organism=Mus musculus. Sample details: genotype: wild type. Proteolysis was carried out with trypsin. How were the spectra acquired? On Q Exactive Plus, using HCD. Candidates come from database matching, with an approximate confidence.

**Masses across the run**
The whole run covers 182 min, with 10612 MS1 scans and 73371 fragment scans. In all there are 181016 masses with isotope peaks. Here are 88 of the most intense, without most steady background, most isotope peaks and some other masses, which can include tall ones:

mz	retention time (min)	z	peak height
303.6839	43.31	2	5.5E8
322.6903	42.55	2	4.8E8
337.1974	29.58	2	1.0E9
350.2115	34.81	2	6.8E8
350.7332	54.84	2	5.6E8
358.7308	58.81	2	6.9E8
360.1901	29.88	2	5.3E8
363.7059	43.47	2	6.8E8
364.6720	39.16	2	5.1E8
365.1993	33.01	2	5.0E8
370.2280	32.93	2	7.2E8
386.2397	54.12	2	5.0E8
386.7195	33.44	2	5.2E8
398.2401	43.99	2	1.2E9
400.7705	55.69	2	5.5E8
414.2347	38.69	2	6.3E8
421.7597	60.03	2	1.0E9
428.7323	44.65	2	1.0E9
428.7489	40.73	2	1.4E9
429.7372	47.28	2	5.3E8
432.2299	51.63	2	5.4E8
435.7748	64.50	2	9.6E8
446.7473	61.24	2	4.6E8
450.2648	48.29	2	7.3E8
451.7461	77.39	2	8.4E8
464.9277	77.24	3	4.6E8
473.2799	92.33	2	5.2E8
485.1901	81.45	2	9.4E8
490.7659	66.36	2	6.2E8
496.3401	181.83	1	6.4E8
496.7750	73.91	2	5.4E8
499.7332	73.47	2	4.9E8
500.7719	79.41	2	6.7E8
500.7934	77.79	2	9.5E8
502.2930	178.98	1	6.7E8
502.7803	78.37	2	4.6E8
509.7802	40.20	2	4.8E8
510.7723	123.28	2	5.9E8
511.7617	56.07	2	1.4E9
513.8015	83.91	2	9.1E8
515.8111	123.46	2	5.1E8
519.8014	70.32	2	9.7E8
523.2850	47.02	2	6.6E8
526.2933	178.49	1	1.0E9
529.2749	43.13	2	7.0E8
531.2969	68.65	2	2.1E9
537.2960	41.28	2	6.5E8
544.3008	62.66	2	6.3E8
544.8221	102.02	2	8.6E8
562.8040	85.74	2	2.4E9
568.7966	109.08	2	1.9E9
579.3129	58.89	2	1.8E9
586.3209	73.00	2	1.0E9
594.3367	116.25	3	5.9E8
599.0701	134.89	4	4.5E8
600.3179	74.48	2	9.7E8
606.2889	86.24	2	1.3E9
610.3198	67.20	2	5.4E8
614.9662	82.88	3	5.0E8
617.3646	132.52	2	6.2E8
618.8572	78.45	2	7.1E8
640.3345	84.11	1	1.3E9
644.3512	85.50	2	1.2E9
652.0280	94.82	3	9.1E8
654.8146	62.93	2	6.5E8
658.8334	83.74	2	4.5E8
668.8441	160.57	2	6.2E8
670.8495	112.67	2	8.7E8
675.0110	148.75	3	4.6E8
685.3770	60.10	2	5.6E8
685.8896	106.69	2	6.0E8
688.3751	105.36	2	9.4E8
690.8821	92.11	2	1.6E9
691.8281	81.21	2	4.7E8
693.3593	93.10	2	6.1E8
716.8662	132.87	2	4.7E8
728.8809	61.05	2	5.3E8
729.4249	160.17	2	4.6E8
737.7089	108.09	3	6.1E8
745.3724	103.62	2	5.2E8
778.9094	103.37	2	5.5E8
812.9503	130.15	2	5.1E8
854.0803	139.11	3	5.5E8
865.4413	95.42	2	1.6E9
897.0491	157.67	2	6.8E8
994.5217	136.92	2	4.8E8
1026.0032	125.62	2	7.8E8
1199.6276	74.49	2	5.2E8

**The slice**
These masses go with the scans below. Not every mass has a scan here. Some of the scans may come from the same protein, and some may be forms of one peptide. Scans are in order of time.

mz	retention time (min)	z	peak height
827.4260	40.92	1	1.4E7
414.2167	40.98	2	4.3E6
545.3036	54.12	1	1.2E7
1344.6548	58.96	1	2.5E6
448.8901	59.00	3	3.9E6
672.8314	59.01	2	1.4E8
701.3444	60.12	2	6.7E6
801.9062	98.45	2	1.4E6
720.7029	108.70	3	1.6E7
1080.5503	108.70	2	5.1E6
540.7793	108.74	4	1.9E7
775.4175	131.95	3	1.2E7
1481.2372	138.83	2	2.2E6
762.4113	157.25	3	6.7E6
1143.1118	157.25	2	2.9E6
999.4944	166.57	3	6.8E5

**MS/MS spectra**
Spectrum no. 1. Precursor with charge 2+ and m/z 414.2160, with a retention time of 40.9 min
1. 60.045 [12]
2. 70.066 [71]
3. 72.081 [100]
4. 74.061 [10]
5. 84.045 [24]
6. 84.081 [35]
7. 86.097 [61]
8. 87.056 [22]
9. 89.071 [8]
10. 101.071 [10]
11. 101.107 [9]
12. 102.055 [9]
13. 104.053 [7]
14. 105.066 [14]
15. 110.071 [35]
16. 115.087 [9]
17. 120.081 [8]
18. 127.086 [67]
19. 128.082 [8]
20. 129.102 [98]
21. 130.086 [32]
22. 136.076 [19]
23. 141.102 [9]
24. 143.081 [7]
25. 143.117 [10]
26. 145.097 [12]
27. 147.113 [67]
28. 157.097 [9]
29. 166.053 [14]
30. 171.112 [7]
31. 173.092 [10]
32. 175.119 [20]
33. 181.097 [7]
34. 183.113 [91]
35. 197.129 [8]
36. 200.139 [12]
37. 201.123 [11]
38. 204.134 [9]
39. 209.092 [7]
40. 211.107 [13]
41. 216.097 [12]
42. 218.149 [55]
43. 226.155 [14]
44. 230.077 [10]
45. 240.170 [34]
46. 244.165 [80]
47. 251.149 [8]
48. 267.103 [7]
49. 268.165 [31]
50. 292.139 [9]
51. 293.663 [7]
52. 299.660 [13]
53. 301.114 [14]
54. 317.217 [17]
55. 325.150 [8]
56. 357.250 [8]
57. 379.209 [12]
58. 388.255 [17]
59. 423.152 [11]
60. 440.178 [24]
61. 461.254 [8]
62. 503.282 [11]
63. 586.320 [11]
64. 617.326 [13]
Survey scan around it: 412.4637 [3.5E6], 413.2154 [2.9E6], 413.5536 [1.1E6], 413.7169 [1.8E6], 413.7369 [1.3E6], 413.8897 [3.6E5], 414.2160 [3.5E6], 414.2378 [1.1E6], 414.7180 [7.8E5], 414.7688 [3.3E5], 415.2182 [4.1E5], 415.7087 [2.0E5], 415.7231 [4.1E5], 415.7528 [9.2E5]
Possible peptides:
* (-17.03)-QVNDAVAK | very strong
Source protein: Succinate-semialdehyde dehydrogenase, mitochondrial (Aldh5a1, Q8BWF0)
Fragment matches: {"147.113": "y1", "218.149": "y2", "317.217": "y3", "388.255": "y4", "503.282": "y5", "617.326": "y6", "211.107": "b2", "325.150": "b3", "440.178": "b4", "129.102": "y1-H2O", "130.086": "y1-NH3", "200.139": "y2-H2O", "201.123": "y2-NH3", "423.152": "b4-NH3", "84.045": "a1", "183.113": "a2", "301.114": "internal NDA", "72.081": "imm. V", "84.081": "imm. K-NH3", "87.056": "imm. N", "101.071": "imm. Q", "101.107": "imm. K"}

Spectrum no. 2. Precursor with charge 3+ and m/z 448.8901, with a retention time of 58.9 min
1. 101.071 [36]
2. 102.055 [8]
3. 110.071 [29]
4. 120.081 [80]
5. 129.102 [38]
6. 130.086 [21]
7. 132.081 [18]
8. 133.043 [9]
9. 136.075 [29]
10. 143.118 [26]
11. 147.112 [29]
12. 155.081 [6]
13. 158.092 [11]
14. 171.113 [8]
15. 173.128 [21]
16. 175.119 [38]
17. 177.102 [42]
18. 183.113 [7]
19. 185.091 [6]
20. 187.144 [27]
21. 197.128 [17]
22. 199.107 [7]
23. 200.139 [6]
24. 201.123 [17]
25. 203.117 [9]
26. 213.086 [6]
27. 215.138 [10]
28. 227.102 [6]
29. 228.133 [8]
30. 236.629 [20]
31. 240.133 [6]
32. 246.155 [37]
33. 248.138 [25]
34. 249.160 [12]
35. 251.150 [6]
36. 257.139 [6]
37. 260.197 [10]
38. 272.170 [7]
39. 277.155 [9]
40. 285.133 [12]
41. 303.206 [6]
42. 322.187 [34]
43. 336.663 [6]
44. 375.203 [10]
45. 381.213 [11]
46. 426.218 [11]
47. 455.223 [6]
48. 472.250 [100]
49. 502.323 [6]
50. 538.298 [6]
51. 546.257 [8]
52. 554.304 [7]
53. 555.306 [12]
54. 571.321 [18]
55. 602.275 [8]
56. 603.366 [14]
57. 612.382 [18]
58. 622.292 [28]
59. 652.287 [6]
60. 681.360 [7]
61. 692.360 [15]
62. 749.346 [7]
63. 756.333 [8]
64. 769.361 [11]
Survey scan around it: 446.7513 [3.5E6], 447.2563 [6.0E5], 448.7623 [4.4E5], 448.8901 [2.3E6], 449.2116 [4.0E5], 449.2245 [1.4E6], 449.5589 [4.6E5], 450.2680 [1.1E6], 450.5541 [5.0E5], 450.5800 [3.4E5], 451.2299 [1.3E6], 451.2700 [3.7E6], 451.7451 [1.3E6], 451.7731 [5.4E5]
Possible peptides:
* LGTVADC(+57.02)GVPEAR | very strong
Source protein: Succinate-semialdehyde dehydrogenase, mitochondrial (Aldh5a1, Q8BWF0)
Fragment matches: {"175.119": "y1", "246.155": "y2", "472.250": "y4", "236.629": "y4++", "571.321": "y5", "171.113": "b2", "158.092": "y1-NH3", "455.223": "y4-NH3", "277.155": "y5-H2O++", "756.333": "b8-H2O", "143.118": "a2", "102.055": "imm. E", "133.043": "imm. C(cam)"}

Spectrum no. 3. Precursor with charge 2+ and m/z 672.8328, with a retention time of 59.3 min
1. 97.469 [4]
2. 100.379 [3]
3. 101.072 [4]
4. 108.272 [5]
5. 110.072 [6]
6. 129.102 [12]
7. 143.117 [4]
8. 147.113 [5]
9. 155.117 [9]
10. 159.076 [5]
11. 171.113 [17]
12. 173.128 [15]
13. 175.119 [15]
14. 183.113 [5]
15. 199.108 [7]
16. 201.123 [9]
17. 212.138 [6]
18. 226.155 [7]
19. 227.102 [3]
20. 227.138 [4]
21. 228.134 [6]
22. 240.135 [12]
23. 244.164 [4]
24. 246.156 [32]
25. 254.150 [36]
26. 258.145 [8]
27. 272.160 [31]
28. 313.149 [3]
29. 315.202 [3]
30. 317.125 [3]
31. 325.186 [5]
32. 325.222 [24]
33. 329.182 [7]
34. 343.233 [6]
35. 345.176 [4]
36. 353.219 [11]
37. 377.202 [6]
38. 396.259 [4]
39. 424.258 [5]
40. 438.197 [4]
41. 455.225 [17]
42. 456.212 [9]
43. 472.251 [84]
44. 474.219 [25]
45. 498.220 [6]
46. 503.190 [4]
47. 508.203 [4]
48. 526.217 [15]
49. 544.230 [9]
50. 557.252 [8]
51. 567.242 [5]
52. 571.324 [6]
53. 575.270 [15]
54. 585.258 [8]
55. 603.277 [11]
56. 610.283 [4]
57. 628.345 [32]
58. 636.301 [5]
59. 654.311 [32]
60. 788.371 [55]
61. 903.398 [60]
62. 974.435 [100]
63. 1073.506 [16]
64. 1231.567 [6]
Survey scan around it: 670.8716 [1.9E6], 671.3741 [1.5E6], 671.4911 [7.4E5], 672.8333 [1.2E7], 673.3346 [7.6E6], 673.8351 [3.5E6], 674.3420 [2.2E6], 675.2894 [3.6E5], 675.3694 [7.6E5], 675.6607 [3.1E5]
The same neutral mass as scan 2, at another charge and at about the same time. Shared peaks include that scan's b2, y1, y2, y4 and y5.
Possible peptides:
* LGTVADC(+57.02)GVPEAR | very strong
Source protein: Succinate-semialdehyde dehydrogenase, mitochondrial (Aldh5a1, Q8BWF0)
Fragment matches: {"175.119": "y1", "246.156": "y2", "472.251": "y4", "571.324": "y5", "628.345": "y6", "788.371": "y7", "903.398": "y8", "974.435": "y9", "1073.506": "y10", "1231.567": "y12", "171.113": "b2", "272.160": "b3", "455.225": "y4-NH3", "254.150": "b3-H2O", "353.219": "b4-H2O", "424.258": "b5-H2O", "143.117": "a2", "244.164": "a3", "159.076": "internal GT", "173.128": "internal TV-CO", "183.113": "internal TV-H2O", "199.108": "internal PE-CO", "201.123": "internal TV", "227.102": "internal PE", "240.135": "internal GTV-H2O", "258.145": "internal GTV", "317.125": "internal C(+57.02)GV", "329.182": "internal GTVA"}

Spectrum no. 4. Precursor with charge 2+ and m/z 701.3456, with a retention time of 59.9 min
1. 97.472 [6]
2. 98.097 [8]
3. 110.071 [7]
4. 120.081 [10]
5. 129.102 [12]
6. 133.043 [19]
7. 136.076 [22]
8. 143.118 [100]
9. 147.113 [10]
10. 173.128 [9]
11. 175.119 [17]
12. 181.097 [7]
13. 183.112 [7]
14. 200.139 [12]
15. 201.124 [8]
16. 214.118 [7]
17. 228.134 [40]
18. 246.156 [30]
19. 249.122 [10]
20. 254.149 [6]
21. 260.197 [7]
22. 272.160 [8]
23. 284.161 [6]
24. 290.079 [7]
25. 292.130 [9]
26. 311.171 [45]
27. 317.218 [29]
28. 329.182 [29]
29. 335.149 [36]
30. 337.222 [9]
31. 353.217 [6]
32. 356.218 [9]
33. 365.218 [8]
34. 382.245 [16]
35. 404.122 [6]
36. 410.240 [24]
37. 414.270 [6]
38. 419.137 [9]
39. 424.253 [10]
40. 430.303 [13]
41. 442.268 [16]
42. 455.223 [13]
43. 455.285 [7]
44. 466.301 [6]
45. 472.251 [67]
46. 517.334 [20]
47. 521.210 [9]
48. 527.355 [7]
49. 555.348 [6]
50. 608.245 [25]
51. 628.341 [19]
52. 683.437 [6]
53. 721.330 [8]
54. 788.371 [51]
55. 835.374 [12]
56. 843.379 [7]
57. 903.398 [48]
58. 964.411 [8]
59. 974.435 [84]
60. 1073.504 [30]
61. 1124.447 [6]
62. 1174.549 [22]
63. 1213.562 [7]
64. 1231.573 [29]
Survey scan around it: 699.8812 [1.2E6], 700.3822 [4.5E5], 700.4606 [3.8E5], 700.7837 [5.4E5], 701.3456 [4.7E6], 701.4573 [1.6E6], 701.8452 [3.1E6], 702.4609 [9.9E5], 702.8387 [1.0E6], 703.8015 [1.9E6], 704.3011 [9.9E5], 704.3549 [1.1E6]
Against scan 3, this peptide measures about 57.03 Da heavier. The peaks in common include scan 3's y2, y4, y6, y7, y8, y9, y10 and y12. Moved by the same mass: scan 3's b2 to 228.134, b3 to 329.182.
Possible peptides:
* (+57.02)-LGTVADC(+57.02)GVPEAR | strong
Source protein: Succinate-semialdehyde dehydrogenase, mitochondrial (Aldh5a1, Q8BWF0)
Fragment matches: {"175.119": "y1", "246.156": "y2", "472.251": "y4", "628.341": "y6", "788.371": "y7", "903.398": "y8", "974.435": "y9", "1073.504": "y10", "1174.549": "y11", "1231.573": "y12", "228.134": "b2", "329.182": "b3", "455.223": "y4-NH3", "1213.562": "y12-H2O", "311.171": "b3-H2O", "410.240": "b4-H2O", "143.118": "a1", "200.139": "a2", "173.128": "internal TV-CO", "183.112": "internal TV-H2O", "201.124": "internal TV", "254.149": "internal GVP", "272.160": "internal TVA", "404.122": "internal ADC(+57.02)G", "133.043": "imm. C(cam)"}

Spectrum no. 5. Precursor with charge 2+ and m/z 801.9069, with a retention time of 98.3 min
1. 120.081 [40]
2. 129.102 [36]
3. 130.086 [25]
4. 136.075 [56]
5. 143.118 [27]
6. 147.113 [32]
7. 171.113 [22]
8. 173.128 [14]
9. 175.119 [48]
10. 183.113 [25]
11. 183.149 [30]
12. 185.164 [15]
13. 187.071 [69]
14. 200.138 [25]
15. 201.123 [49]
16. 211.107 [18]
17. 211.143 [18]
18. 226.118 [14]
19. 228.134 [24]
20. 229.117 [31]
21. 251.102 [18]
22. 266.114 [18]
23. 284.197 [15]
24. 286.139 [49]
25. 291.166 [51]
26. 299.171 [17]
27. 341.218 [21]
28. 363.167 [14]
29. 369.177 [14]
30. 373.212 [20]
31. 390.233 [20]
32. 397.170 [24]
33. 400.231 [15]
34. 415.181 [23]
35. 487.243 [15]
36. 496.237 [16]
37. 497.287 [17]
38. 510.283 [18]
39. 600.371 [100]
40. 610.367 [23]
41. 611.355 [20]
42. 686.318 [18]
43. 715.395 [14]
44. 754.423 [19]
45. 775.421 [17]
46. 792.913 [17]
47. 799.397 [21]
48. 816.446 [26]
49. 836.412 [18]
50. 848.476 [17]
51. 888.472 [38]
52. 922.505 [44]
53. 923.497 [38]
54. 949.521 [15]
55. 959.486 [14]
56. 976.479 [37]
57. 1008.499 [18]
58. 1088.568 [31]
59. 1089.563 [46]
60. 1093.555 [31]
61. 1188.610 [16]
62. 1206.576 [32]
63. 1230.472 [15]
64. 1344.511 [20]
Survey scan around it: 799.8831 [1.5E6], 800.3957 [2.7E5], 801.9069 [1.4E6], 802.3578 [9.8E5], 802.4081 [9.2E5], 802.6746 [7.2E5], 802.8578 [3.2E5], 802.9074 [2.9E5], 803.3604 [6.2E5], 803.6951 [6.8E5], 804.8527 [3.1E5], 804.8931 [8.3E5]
Possible peptides: no reliable match

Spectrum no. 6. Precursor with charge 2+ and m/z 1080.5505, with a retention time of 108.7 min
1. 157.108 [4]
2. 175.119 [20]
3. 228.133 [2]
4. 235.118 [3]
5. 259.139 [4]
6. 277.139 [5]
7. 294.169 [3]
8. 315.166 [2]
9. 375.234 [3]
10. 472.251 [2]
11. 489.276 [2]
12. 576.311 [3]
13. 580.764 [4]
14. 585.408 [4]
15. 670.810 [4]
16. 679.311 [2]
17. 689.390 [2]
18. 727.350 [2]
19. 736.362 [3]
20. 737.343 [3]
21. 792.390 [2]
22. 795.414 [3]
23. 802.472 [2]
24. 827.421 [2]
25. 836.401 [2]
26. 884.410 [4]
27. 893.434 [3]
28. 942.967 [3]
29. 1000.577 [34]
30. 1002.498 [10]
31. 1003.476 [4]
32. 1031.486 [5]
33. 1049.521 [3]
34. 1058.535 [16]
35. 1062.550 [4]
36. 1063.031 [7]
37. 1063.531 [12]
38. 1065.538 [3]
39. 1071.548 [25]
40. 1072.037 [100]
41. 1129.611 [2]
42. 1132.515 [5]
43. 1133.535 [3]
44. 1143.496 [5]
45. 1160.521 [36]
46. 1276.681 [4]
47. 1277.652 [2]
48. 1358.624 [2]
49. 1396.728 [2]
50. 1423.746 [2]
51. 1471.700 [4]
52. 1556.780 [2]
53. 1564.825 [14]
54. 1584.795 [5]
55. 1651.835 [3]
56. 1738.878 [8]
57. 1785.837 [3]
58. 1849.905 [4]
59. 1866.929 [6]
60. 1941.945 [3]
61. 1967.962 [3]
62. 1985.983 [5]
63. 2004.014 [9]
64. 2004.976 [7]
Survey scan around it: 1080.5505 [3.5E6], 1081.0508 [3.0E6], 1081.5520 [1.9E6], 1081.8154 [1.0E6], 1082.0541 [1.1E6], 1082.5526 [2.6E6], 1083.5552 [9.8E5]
Possible peptides:
* RHQSGGNFFEPTLLSNVTR | very strong
Source protein: Succinate-semialdehyde dehydrogenase, mitochondrial (Aldh5a1, Q8BWF0)
Fragment matches: {"175.119": "y1", "375.234": "y3", "489.276": "y4", "576.311": "y5", "689.390": "y6", "802.472": "y7", "1000.577": "y9", "1129.611": "y10", "1276.681": "y11", "1423.746": "y12", "1651.835": "y15", "1738.878": "y16", "1866.929": "y17", "2004.014": "y18", "1002.498": "y18++", "294.169": "b2", "737.343": "b7", "884.410": "b8", "1031.486": "b9", "1160.521": "b10", "580.764": "b10++", "1358.624": "b12", "1471.700": "b13", "736.362": "b13++", "1584.795": "b14", "836.401": "b15++", "1785.837": "b16", "893.434": "b16++", "942.967": "b17++", "1985.983": "b18", "157.108": "y1-H2O", "259.139": "y2-NH3", "472.251": "y4-NH3", "1849.905": "y17-NH3", "277.139": "b2-NH3", "1143.496": "b10-NH3", "670.810": "b12-H2O++", "727.350": "b13-H2O++", "827.421": "b15-H2O++", "1967.962": "b18-H2O", "1003.476": "a9", "1071.548": "precursor-H2O++", "1072.037": "precursor-NH3++", "315.166": "internal LSN"}

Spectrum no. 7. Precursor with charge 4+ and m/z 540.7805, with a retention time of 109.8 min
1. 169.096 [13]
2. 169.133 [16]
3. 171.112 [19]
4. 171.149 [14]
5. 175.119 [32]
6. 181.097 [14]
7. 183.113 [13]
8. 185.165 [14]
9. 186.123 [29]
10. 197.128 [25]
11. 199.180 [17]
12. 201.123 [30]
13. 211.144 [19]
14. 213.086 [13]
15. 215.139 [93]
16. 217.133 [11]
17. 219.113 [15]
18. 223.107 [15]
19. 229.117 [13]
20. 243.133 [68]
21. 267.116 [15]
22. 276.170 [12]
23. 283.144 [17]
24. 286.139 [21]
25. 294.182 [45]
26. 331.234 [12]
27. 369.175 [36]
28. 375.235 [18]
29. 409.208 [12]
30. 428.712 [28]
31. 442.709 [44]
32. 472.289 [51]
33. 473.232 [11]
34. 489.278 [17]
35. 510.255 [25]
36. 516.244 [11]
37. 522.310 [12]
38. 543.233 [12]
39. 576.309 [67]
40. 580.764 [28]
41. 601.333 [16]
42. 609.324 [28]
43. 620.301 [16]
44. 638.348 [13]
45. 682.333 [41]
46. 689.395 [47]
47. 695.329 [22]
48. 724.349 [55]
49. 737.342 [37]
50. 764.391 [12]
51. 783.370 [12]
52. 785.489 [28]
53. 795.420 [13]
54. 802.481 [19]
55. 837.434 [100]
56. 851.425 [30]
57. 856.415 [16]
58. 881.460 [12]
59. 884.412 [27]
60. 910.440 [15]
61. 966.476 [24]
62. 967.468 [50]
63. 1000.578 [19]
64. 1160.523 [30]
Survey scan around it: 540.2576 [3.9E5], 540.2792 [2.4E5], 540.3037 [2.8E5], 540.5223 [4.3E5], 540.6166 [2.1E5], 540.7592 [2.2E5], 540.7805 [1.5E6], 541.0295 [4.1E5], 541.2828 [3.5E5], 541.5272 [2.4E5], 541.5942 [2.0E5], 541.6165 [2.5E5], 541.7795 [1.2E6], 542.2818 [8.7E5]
Same neutral mass as scan 6, at another charge. Recurring here: that scan's b10++, y1, y3, y4, y5, y6, y7 and y9.
Possible peptides:
* RHQSGGNFFEPTLLSNVTR | very strong
Source protein: Succinate-semialdehyde dehydrogenase, mitochondrial (Aldh5a1, Q8BWF0)
Fragment matches: {"175.119": "y1", "276.170": "y2", "375.235": "y3", "489.278": "y4", "576.309": "y5", "689.395": "y6", "802.481": "y7", "1000.578": "y9", "737.342": "b7", "369.175": "b7++", "884.412": "b8", "442.709": "b8++", "516.244": "b9++", "1160.523": "b10", "580.764": "b10++", "856.415": "a8"}

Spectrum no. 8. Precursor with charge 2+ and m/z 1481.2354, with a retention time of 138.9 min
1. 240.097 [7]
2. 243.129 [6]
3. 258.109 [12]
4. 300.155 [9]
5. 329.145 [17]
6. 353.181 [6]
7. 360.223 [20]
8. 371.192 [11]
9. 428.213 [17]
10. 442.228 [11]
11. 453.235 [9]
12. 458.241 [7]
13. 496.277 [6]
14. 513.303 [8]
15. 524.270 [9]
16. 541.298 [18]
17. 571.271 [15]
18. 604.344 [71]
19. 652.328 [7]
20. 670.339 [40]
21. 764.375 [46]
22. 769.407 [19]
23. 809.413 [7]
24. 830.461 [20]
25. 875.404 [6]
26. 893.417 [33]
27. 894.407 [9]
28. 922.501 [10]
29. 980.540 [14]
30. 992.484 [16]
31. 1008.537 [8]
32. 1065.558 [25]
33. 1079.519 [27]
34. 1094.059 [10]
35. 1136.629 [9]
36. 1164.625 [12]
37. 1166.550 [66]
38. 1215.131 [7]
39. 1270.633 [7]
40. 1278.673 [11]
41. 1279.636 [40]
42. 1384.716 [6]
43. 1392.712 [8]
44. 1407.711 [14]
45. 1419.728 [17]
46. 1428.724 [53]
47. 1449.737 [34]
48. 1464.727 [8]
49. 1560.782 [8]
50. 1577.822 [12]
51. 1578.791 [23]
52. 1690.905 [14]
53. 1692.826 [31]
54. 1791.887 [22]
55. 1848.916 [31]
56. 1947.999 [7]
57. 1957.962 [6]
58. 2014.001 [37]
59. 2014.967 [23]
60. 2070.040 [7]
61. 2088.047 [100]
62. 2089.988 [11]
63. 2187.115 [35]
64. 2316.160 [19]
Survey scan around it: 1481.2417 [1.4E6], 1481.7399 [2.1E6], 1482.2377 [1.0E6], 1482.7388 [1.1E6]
Possible peptides: no peptide assigned

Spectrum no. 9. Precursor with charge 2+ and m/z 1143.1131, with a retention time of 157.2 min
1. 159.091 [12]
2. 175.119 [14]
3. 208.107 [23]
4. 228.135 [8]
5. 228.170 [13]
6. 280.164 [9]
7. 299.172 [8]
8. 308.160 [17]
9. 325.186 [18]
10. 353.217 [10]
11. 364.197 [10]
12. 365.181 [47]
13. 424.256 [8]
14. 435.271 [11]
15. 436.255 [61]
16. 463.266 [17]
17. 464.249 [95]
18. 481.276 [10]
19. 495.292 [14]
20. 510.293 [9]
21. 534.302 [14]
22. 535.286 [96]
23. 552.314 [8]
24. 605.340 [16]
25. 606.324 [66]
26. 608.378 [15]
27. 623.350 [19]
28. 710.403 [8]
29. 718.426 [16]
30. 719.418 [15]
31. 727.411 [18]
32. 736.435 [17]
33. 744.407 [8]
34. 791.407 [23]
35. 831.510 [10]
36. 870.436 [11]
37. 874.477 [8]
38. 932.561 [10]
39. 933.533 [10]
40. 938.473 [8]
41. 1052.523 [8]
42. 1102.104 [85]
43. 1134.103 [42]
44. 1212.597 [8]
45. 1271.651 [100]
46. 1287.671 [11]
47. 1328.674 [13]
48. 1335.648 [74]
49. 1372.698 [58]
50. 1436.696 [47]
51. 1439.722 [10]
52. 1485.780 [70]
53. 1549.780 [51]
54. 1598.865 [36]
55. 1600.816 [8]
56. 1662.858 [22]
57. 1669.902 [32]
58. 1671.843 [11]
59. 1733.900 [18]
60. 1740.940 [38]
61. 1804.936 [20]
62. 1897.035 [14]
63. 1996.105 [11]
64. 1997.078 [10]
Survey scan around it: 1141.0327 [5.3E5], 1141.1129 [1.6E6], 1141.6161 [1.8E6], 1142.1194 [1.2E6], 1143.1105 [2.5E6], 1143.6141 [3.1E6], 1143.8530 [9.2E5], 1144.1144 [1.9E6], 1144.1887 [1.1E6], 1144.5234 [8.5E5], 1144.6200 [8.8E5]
Possible peptides:
* QPVGVAAIITPWNFPSAM(+15.99)ITR | very strong
Source protein: Succinate-semialdehyde dehydrogenase, mitochondrial (Aldh5a1, Q8BWF0)
Fragment matches: {"175.119": "y1", "791.407": "y7", "938.473": "y8", "1052.523": "y9", "1335.648": "y11", "1436.696": "y12", "1549.780": "y13", "1662.858": "y14", "1733.900": "y15", "1804.936": "y16", "325.186": "b3", "481.276": "b5", "552.314": "b6", "623.350": "b7", "736.435": "b8", "727.411": "y7-CH4SO", "874.477": "y8-CH4SO", "1271.651": "y11-CH4SO", "1372.698": "y12-CH4SO", "1485.780": "y13-CH4SO", "1598.865": "y14-CH4SO", "1669.902": "y15-CH4SO", "1740.940": "y16-CH4SO", "1897.035": "y18-CH4SO", "1996.105": "y19-CH4SO", "208.107": "b2-H2O", "308.160": "b3-NH3", "364.197": "b4-H2O", "365.181": "b4-NH3", "463.266": "b5-H2O", "464.249": "b5-NH3", "534.302": "b6-H2O", "535.286": "b6-NH3", "605.340": "b7-H2O", "606.324": "b7-NH3", "718.426": "b8-H2O", "831.510": "b9-H2O", "932.561": "b10-H2O", "933.533": "b10-NH3", "1134.103": "precursor-H2O++", "228.135": "internal GVA", "299.172": "internal GVAA", "353.217": "internal PVGV", "424.256": "internal PVGVA", "495.292": "internal PVGVAA", "159.091": "imm. W"}

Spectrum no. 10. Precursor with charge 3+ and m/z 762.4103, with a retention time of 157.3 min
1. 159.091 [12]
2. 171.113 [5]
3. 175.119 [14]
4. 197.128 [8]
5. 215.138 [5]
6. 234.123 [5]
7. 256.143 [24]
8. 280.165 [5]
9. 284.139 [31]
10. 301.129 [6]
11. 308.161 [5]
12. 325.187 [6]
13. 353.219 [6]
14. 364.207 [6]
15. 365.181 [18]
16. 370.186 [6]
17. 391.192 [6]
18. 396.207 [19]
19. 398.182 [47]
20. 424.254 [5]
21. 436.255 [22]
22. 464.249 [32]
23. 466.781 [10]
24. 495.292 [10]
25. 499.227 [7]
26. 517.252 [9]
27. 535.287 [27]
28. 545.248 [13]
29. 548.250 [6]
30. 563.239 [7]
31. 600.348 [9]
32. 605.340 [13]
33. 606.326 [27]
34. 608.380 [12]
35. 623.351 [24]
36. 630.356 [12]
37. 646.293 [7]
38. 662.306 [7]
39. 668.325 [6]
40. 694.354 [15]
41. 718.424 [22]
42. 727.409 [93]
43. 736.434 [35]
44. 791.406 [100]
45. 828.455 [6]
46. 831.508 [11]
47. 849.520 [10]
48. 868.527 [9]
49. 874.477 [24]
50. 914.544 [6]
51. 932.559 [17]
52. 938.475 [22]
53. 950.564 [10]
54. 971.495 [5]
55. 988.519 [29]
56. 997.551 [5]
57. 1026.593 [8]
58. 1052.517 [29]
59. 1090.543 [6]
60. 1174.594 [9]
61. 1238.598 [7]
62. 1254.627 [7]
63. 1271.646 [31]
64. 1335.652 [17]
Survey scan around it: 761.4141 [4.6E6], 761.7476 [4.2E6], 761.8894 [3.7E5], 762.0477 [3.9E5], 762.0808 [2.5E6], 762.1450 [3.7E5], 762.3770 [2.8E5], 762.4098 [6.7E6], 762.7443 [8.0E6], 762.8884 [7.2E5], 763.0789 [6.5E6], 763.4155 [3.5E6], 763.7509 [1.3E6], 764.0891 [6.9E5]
The same neutral mass as scan 9, in a different charge state and at about the same time. Recurring here: that scan's b3, b7, b8, y1, y7, y8, y9 and y11.
Possible peptides:
* QPVGVAAIITPWNFPSAM(+15.99)ITR | very strong
Source protein: Succinate-semialdehyde dehydrogenase, mitochondrial (Aldh5a1, Q8BWF0)
Fragment matches: {"175.119": "y1", "694.354": "y6", "791.406": "y7", "396.207": "y7++", "938.475": "y8", "1052.517": "y9", "1238.598": "y10", "1335.652": "y11", "668.325": "y11++", "325.187": "b3", "623.351": "b7", "736.434": "b8", "849.520": "b9", "950.564": "b10", "630.356": "y6-CH4SO", "727.409": "y7-CH4SO", "364.207": "y7-CH4SO++", "874.477": "y8-CH4SO", "988.519": "y9-CH4SO", "1174.594": "y10-CH4SO", "1271.646": "y11-CH4SO", "308.161": "b3-NH3", "365.181": "b4-NH3", "464.249": "b5-NH3", "535.287": "b6-NH3", "605.340": "b7-H2O", "606.326": "b7-NH3", "718.424": "b8-H2O", "831.508": "b9-H2O", "932.559": "b10-H2O", "171.113": "internal VA", "197.128": "internal PV", "215.138": "internal IT", "256.143": "internal PW-CO", "284.139": "internal PW", "301.129": "internal WN", "353.219": "internal PVGV", "398.182": "internal PWN", "424.254": "internal PVGVA", "495.292": "internal PVGVAA", "499.227": "internal TPWN", "545.248": "internal PWNF", "159.091": "imm. W"}

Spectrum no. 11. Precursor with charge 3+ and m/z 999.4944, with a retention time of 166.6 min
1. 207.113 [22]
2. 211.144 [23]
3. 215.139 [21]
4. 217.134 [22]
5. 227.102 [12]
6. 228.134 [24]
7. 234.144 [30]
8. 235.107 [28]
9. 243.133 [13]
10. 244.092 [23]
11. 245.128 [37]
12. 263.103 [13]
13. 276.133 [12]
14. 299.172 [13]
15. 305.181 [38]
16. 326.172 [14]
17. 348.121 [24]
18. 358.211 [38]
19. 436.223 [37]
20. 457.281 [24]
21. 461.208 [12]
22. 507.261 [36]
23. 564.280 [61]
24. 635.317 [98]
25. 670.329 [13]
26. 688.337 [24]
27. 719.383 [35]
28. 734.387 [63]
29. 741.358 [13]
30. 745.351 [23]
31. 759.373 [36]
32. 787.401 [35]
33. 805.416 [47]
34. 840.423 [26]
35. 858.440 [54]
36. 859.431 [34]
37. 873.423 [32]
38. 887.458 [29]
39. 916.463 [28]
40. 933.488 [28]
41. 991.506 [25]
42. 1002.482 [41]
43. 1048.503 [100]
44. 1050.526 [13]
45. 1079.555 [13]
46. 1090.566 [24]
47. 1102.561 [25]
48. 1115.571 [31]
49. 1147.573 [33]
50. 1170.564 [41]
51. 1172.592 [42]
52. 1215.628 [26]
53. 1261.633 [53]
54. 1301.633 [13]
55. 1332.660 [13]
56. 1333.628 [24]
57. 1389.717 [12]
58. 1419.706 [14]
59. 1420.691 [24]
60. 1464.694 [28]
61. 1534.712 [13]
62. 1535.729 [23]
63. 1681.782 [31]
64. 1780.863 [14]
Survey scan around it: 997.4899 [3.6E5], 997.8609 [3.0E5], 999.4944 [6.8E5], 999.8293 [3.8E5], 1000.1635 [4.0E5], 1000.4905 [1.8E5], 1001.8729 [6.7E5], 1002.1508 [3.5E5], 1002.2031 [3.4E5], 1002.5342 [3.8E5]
Possible peptides:
* VSMELGGLAPFIVFDSANVDQAVAGAMASK isolated at M+1 | moderate
Source protein: Succinate-semialdehyde dehydrogenase, mitochondrial (Aldh5a1, Q8BWF0), if the peptide is right
Fragment matches: {"234.144": "y2", "305.181": "y3", "436.223": "y4", "507.261": "y5", "564.280": "y6", "635.317": "y7", "734.387": "y8", "805.416": "y9", "933.488": "y10", "1048.503": "y11", "1147.573": "y12", "1261.633": "y13", "1332.660": "y14", "1419.706": "y15", "1534.712": "y16", "1681.782": "y17", "1780.863": "y18", "787.401": "b8", "858.440": "b9", "1102.561": "b11", "1215.628": "b12", "245.128": "y5-H2O++", "916.463": "y10-NH3", "840.423": "b9-H2O", "215.139": "internal EL-CO", "228.134": "internal LGG", "235.107": "internal FD-CO", "243.133": "internal EL", "244.092": "internal DQ", "263.103": "internal FD", "299.172": "internal QAV", "348.121": "internal SME", "358.211": "internal PFI", "457.281": "internal PFIV", "461.208": "internal SMEL"}

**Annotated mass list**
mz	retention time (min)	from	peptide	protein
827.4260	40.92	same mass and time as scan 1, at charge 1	(-17.03)-QVNDAVAK	Aldh5a1
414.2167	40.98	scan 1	(-17.03)-QVNDAVAK	Aldh5a1
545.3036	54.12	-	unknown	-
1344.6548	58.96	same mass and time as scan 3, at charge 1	LGTVADC(+57.02)GVPEAR	Aldh5a1
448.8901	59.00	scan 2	LGTVADC(+57.02)GVPEAR	Aldh5a1
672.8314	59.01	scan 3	LGTVADC(+57.02)GVPEAR	Aldh5a1
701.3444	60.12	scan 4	(+57.02)-LGTVADC(+57.02)GVPEAR	Aldh5a1
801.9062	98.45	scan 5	unknown	-
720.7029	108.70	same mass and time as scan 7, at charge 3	RHQSGGNFFEPTLLSNVTR	Aldh5a1
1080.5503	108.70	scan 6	RHQSGGNFFEPTLLSNVTR	Aldh5a1
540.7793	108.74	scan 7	RHQSGGNFFEPTLLSNVTR	Aldh5a1
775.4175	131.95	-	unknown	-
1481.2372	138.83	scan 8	unknown	-
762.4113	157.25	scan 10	QPVGVAAIITPWNFPSAM(+15.99)ITR	Aldh5a1
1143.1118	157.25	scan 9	QPVGVAAIITPWNFPSAM(+15.99)ITR	Aldh5a1
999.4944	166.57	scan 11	VSMELGGLAPFIVFDSANVDQAVAGAMASK isolated at M+1 (uncertain)	Aldh5a1, if the peptide is right

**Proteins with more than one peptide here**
- Scans 1, 2, 3, 4, 6, 7, 9 and 10: 4 peptides of Succinate-semialdehyde dehydrogenase, mitochondrial (Aldh5a1, Q8BWF0). These scans cover residues 75-87, 181-201, 383-390 and 400-418 of its 523 residues. Scan 11 may belong here too.